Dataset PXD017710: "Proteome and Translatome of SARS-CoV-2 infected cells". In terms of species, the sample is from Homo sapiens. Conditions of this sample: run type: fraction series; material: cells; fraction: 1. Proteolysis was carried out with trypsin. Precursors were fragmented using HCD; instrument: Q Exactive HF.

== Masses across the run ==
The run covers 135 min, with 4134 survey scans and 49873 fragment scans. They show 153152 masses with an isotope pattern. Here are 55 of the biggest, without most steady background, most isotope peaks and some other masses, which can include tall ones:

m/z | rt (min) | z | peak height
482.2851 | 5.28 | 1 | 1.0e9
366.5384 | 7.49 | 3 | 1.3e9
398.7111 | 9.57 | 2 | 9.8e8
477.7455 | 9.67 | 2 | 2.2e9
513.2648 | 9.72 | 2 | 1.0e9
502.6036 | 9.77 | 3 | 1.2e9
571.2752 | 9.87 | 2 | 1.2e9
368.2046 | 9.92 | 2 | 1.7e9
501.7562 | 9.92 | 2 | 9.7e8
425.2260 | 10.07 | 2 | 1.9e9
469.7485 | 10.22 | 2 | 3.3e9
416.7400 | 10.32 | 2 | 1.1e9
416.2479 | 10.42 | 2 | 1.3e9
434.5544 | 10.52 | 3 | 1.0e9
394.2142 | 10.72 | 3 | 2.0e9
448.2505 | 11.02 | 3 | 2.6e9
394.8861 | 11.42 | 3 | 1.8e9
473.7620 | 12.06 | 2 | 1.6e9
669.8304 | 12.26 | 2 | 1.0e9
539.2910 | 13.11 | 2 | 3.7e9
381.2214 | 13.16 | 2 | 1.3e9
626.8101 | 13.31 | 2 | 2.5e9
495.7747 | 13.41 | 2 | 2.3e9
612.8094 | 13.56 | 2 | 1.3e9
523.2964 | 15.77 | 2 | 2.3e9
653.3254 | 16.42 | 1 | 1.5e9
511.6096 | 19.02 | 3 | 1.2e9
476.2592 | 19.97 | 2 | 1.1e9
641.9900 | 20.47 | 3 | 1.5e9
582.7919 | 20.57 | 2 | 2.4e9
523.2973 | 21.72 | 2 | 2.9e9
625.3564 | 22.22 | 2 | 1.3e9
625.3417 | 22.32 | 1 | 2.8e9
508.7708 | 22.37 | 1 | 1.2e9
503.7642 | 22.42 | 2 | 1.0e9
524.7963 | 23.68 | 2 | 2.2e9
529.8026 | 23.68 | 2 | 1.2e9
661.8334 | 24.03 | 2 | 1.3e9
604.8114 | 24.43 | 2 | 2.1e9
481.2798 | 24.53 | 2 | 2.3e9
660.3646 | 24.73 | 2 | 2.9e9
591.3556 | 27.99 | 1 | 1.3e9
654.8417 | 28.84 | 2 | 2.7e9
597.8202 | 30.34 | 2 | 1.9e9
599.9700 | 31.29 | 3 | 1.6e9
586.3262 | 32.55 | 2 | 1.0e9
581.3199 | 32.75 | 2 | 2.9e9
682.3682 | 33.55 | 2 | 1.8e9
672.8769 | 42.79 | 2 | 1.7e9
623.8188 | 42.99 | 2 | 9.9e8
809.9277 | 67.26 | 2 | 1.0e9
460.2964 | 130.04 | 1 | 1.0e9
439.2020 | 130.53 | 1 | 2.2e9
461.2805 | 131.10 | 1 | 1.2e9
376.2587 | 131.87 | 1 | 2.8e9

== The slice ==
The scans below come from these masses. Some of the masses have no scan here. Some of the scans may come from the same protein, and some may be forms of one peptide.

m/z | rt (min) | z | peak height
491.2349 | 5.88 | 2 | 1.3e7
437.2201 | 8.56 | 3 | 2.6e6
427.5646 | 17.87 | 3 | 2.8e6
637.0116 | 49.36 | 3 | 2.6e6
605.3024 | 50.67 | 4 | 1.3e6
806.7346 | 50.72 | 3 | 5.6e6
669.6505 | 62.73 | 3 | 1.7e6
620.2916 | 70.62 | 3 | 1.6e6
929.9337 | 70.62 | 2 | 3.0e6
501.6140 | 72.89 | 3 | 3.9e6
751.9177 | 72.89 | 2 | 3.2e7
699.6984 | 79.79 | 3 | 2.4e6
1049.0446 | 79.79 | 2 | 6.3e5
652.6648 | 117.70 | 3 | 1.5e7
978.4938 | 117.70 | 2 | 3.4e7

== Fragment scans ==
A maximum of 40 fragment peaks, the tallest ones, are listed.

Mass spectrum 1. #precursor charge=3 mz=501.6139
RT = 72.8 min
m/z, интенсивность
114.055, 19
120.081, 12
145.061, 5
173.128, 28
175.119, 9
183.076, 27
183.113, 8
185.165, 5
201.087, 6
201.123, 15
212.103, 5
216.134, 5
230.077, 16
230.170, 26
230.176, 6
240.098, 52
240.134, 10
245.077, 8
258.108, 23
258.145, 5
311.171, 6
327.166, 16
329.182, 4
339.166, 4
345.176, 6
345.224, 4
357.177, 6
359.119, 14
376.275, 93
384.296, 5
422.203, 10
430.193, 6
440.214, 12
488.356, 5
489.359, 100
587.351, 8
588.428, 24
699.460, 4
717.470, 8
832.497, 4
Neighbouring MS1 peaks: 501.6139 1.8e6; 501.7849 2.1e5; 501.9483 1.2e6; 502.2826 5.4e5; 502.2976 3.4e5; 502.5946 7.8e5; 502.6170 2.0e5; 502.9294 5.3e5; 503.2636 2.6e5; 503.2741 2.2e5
Likeliest peptide: [+42.0106]-ASGVTVNDEVIK[+229.1629], very strong, 99%
From: Cofilin-2 (CFL2, Q9Y281)
Identified fragments:
b1	114.055
SG internal	145.061
VT-CO internal	173.128
b2-H2O	183.076
VT-H2O internal	183.113
b2	201.087
VT internal	201.123
ND internal	230.077
tag ion	230.170
b3-H2O	240.098
GVT-H2O internal	240.134
DE internal	245.077
b3	258.108
GVT internal	258.145
a4	329.182
b4-H2O	339.166
SGVT internal	345.176
b4	357.177
NDE internal	359.119
y1	376.275
TVND internal	430.193
b5-H2O	440.214
y2	489.359
y3	588.428
y4-H2O	699.460
y4	717.470
y5	832.497

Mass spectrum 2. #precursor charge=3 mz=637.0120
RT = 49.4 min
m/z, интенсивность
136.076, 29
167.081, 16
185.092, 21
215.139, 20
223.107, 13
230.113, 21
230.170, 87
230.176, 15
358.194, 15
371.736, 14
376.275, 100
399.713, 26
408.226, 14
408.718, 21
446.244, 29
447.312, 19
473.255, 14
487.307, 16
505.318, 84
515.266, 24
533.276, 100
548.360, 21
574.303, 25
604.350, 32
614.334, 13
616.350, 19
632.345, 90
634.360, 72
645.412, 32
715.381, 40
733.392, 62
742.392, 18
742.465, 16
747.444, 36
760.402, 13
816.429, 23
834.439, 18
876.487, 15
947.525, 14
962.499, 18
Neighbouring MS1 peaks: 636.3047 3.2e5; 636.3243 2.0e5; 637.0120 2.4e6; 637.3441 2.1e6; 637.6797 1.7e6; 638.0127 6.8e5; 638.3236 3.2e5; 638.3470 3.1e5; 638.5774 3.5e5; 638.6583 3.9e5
Likeliest peptide: [+229.1629]-SESVTTQAELEEK[+229.1629], very strong, 99%
From: Magnesium transporter NIPA1 (NIPA1, Q7RTP0)
Identified fragments:
TQ internal	230.113
tag ion	230.170
y1	376.275
b2	446.244
y2-H2O	487.307
y2	505.318
b3-H2O	515.266
b3	533.276
a4	604.350
b4-H2O	614.334
y3-H2O	616.350
b4	632.345
y3	634.360
b5-H2O	715.381
b5	733.392
y4	747.444
b6-H2O	816.429
b6	834.439
y5	876.487
y6	947.525
b7	962.499
Likely interfering peptide: [+229.1629]-GDATVSYEDPPTAK[+229.1629], 3+, precursor 637.00. Ions: y2 447.312, b3 473.255, y3 548.360, b4 574.303, y4 645.412, y5 742.465, b6 760.402

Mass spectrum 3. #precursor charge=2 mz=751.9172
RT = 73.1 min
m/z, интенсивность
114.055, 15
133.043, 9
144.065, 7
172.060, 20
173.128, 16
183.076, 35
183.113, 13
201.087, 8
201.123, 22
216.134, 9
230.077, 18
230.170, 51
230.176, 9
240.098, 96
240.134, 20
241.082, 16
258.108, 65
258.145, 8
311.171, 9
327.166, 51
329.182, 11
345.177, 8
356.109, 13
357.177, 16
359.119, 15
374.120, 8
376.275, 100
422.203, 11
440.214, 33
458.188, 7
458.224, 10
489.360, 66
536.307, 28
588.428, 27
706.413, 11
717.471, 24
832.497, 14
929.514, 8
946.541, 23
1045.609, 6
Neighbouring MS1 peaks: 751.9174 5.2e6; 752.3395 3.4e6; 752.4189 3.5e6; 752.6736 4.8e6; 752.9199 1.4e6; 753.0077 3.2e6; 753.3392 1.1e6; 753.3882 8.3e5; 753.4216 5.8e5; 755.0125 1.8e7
Same neutral mass as scan 1, at another charge and at about the same time. The peaks in common include scan 1's b2, b3, b4, y1, y2, y3, y4 and y5.
Likeliest peptide: [+42.0106]-ASGVTVNDEVIK[+229.1629], very strong, 99%
From: Cofilin-2 (CFL2, Q9Y281)
Identified fragments:
b1	114.055
VT-CO internal	173.128
b2-H2O	183.076
VT-H2O internal	183.113
b2	201.087
VT internal	201.123
ND internal	230.077
tag ion	230.170
b3-H2O	240.098
GVT-H2O internal	240.134
b3	258.108
GVT internal	258.145
a4	329.182
SGVT internal	345.177
b4	357.177
NDE internal	359.119
y1	376.275
b5-H2O	440.214
VNDE internal	458.188
b5	458.224
y2	489.360
y3	588.428
y4	717.471
y5	832.497
y6-NH3	929.514
y6	946.541
y7	1045.609

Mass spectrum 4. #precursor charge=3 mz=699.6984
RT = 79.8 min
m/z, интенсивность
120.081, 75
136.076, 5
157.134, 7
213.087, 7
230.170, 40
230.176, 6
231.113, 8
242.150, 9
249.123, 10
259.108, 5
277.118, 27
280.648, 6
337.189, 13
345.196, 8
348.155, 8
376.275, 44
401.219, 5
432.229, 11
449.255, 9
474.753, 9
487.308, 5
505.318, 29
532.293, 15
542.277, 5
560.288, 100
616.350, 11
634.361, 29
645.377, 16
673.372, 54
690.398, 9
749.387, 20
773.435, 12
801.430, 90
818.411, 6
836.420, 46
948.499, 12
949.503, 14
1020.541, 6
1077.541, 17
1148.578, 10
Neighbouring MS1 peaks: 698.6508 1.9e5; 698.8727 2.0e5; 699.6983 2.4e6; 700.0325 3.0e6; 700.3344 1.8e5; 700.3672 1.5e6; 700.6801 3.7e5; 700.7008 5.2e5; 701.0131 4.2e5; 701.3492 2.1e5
Likeliest peptide: [+229.1629]-DSQLQFEAISDEEK[+229.1629], very strong, 99%
From: DNA primase large subunit (PRIM2, P49643)
Identified fragments:
imm(F)	120.081
tag ion	230.170
QL internal	242.150
FE-CO internal	249.123
FE-H2O internal	259.108
FE internal	277.118
b1	345.196
FEA internal	348.155
y1	376.275
b2	432.229
y2-H2O	487.308
y2	505.318
a3	532.293
b3-H2O	542.277
b3	560.288
y3-H2O	616.350
y3	634.361
a4	645.377
b4	673.372
y4	749.387
a5	773.435
b5	801.430
y5-H2O	818.411
y5	836.420
b6	948.499
y6	949.503
y7	1020.541
b7	1077.541
b8	1148.578

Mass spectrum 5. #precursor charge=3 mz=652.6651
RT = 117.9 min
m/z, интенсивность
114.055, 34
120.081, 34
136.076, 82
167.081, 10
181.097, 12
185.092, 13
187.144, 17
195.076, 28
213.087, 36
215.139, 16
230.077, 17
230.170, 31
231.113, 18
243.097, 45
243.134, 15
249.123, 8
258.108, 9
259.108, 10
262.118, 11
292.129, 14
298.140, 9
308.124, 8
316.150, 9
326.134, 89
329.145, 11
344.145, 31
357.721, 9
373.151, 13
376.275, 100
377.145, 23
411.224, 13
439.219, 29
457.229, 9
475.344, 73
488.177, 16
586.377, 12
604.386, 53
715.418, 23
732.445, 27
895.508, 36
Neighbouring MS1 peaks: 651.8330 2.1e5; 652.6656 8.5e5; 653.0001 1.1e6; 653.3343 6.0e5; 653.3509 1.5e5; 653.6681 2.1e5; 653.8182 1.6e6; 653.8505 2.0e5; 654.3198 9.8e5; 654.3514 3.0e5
Likeliest peptide: [+42.0106]-AETLEFNDVYQEVK[+229.1629], very strong, 99%
From: FACT complex subunit SSRP1 (SSRP1, Q08945)
Identified fragments:
b1	114.055
imm(F)	120.081
imm(Y)	136.076
TL-CO internal	187.144
TL internal	215.139
ND internal	230.077
tag ion	230.170
b2	243.097
LE internal	243.134
QE internal	258.108
FN internal	262.118
YQ internal	292.129
a3	316.150
b3-H2O	326.134
NDV internal	329.145
b3	344.145
y4-H2O^2+	357.721
y1	376.275
FND internal	377.145
b4-H2O	439.219
b4	457.229
y2	475.344
y3-H2O	586.377
y3	604.386
y4-NH3	715.418
y4	732.445
y5	895.508

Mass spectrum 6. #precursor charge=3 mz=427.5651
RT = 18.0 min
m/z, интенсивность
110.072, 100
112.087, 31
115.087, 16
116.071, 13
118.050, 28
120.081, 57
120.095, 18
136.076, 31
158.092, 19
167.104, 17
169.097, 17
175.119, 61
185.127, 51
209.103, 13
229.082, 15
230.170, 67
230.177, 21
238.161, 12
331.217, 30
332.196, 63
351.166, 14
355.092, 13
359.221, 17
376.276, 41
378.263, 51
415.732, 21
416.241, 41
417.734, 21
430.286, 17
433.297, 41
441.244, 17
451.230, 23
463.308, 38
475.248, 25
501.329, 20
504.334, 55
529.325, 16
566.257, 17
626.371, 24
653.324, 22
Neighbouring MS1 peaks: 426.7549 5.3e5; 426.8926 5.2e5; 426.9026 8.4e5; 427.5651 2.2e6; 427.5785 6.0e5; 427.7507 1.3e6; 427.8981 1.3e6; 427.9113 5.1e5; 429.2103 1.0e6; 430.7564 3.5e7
Likeliest peptide: [+229.1629]-TVERDFER, very strong, 99%
From: Bridging integrator 3 (BIN3, Q9NQY0)
Identified fragments:
imm(R-NH3)	112.087
imm(F)	120.081
y1-NH3	158.092
y1	175.119
tag ion	230.170
b1	331.217
b5^2+	415.732
b2	430.286
y3	451.230
y4	566.257

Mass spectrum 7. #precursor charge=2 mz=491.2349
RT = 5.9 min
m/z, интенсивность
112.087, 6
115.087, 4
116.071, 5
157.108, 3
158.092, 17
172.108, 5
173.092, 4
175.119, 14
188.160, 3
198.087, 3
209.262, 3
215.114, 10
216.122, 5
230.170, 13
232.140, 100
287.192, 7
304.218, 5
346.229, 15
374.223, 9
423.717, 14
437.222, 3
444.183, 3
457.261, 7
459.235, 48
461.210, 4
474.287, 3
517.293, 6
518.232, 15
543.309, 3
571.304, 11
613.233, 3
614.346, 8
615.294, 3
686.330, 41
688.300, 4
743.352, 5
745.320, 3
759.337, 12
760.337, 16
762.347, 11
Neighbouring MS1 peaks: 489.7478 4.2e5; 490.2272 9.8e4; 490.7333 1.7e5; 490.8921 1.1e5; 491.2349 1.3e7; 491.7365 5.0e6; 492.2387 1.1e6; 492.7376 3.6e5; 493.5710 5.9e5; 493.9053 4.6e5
Likeliest peptide: [+229.1629]-GSM[+15.9949]NDGR, very strong, 99%
From: FACT complex subunit SSRP1 (SSRP1, Q08945)
Identified fragments:
imm(R-NH3)	112.087
y1-H2O	157.108
y1-NH3	158.092
y1	175.119
y2-NH3	215.114
tag ion	230.170
y2	232.140
b1	287.192
a2	346.229
b2	374.223
y4-NH3	444.183
b3-CH4SO	457.261
parent-CH4SO^2+	459.235
y4	461.210
b4-CH4SO	571.304
b5-CH4SO	686.330
b6-CH4SO	743.352

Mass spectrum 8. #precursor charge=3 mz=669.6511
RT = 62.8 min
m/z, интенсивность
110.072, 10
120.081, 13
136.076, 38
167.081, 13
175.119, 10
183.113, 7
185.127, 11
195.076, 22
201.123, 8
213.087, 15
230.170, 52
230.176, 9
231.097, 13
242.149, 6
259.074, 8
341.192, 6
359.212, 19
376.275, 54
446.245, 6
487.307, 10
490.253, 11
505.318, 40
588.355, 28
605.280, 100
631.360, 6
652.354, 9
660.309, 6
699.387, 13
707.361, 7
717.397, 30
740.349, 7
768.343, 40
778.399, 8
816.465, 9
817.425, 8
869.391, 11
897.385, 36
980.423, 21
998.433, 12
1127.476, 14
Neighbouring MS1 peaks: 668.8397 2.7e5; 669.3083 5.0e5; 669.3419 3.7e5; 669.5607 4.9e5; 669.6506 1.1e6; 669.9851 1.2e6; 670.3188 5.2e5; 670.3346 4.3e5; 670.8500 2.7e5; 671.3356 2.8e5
Likeliest peptide: [+229.1629]-EMDYETEVEM[+15.9949]EK[+229.1629], very strong, 99%
From: Nuclear pore complex protein Nup160 (NUP160, Q12769)
Identified fragments:
imm(Y)	136.076
ET-H2O internal	213.087
tag ion	230.170
ET internal	231.097
b1	359.212
y1	376.275
y2-H2O	487.307
b2	490.253
y2	505.318
y3-CH4SO	588.355
b3	605.280
y3	652.354
y4-CH4SO	717.397
a4	740.349
b4	768.343
y5-CH4SO	816.465
a5	869.391
b5	897.385
b6-H2O	980.423
b6	998.433
b7	1127.476

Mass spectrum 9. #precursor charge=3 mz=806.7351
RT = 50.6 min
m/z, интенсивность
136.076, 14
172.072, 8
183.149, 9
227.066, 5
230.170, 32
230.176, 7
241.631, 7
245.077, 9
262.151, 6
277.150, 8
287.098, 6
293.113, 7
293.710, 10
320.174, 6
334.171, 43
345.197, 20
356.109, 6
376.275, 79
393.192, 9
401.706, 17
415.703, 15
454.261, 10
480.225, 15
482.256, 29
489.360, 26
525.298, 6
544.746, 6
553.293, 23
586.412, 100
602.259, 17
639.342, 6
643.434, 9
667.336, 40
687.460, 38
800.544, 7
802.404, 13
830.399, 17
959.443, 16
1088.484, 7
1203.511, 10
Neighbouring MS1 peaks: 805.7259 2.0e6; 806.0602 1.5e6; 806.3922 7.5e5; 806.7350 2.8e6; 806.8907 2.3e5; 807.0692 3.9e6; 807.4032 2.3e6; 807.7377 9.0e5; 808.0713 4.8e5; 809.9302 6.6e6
Likeliest peptide: [+229.1629]-DHANYEEDENGDITPIK[+229.1629], very strong, 99%
From: M-phase phosphoprotein 6 (MPHOSPH6, Q99547)
Identified fragments:
imm(Y)	136.076
NG internal	172.072
ED-H2O internal	227.066
tag ion	230.170
b2^2+	241.631
ED internal	245.077
b3^2+	277.150
NGD internal	287.098
YE internal	293.113
y3^2+	293.710
b4^2+	334.171
b1	345.197
y1	376.275
b5^2+	415.703
a2	454.261
b6^2+	480.225
b2	482.256
y2	489.360
a3	525.298
b7^2+	544.746
b3	553.293
y3	586.412
b8^2+	602.259
a4	639.342
b4	667.336
y4	687.460
y5	800.544
a5	802.404
b5	830.399
b6	959.443
b7	1088.484
b8	1203.511

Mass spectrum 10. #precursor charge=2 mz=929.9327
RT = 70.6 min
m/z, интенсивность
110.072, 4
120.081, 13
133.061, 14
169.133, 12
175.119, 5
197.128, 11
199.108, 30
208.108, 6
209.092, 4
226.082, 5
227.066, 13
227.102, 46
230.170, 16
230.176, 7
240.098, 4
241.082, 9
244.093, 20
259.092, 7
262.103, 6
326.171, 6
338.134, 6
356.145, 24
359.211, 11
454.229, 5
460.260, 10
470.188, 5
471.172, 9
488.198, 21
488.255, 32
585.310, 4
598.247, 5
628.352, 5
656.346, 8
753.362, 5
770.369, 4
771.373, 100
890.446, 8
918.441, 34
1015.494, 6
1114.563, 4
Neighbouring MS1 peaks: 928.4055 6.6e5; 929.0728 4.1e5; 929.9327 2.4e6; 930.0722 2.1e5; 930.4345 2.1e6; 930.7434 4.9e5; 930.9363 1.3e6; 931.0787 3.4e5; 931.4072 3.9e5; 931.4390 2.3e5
Likeliest peptide: [+229.1629]-EEPADFPVEQPEEN, very strong, 99%
From: DBIRD complex subunit ZNF326 (ZNF326, Q5BKZ1)
Identified fragments:
imm(F)	120.081
y1	133.061
PV-CO internal	169.133
PV internal	197.128
EP-CO internal	199.108
EP-H2O internal	209.092
EP internal	227.102
tag ion	230.170
EE-H2O internal	241.082
y2-H2O	244.093
EE internal	259.092
y2	262.103
PVE internal	326.171
PEE-H2O internal	338.134
PEE internal	356.145
b1	359.211
PVEQ internal	454.229
a2	460.260
y4-H2O	470.188
y4-NH3	471.172
y4	488.198
b2	488.255
b3	585.310
y5-H2O	598.247
a4	628.352
b4	656.346
b5-H2O	753.362
b5	771.373
a6	890.446
b6	918.441
b7	1015.494
b8	1114.563

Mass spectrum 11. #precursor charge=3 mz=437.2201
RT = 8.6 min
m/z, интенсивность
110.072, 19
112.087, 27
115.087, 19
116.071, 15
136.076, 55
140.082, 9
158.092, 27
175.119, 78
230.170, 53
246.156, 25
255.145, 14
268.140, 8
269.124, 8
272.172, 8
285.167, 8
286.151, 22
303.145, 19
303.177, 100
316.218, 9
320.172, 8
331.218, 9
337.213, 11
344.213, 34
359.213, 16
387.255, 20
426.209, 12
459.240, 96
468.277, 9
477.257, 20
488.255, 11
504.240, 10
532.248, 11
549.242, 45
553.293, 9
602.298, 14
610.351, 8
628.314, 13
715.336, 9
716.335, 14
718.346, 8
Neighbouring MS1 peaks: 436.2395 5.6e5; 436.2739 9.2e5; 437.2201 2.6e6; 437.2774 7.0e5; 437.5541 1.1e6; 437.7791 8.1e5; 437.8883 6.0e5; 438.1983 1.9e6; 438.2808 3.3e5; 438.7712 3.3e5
Likeliest peptide: [+229.1629]-NDYRNDQR, very strong, 99%
From: TATA-binding protein-associated factor 2N (TAF15, Q92804)
Identified fragments:
imm(R-NH3)	112.087
imm(Y)	136.076
y1-NH3	158.092
y1	175.119
tag ion	230.170
y2-H2O	285.167
y2-NH3	286.151
y2	303.177
a1	316.218
YR internal	320.172
b1	344.213
y6^2+	426.209
b2	459.240
b6^2+	504.240
y4	532.248
DYRN internal	549.242

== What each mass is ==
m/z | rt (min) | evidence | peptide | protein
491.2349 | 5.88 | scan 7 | [+229.1629]-GSM[+15.9949]NDGR | SSRP1
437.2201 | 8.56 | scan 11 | [+229.1629]-NDYRNDQR | TAF15
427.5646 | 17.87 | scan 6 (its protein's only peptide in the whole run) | [+229.1629]-TVERDFER | BIN3 (rests on one peptide)
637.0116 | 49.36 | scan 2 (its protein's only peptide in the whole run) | [+229.1629]-SESVTTQAELEEK[+229.1629] | NIPA1 (rests on one peptide)
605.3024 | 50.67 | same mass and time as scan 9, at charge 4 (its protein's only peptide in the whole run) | [+229.1629]-DHANYEEDENGDITPIK[+229.1629] | MPHOSPH6 (rests on one peptide)
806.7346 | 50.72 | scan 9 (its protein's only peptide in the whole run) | [+229.1629]-DHANYEEDENGDITPIK[+229.1629] | MPHOSPH6 (rests on one peptide)
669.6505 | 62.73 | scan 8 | [+229.1629]-EMDYETEVEM[+15.9949]EK[+229.1629] | NUP160
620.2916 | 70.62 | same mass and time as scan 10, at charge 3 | [+229.1629]-EEPADFPVEQPEEN | ZNF326
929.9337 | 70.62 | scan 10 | [+229.1629]-EEPADFPVEQPEEN | ZNF326
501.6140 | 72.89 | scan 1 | [+42.0106]-ASGVTVNDEVIK[+229.1629] | CFL2
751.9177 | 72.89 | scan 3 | [+42.0106]-ASGVTVNDEVIK[+229.1629] | CFL2
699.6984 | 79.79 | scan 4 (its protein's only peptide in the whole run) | [+229.1629]-DSQLQFEAISDEEK[+229.1629] | PRIM2 (rests on one peptide)
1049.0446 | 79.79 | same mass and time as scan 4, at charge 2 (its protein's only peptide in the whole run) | [+229.1629]-DSQLQFEAISDEEK[+229.1629] | PRIM2 (rests on one peptide)
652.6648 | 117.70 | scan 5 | [+42.0106]-AETLEFNDVYQEVK[+229.1629] | SSRP1
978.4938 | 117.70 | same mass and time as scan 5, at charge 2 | [+42.0106]-AETLEFNDVYQEVK[+229.1629] | SSRP1

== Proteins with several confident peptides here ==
- Scans 5 and 7: 2 peptides of FACT complex subunit SSRP1 (SSRP1, Q08945). These scans cover residues 2-22 of its 709 residues.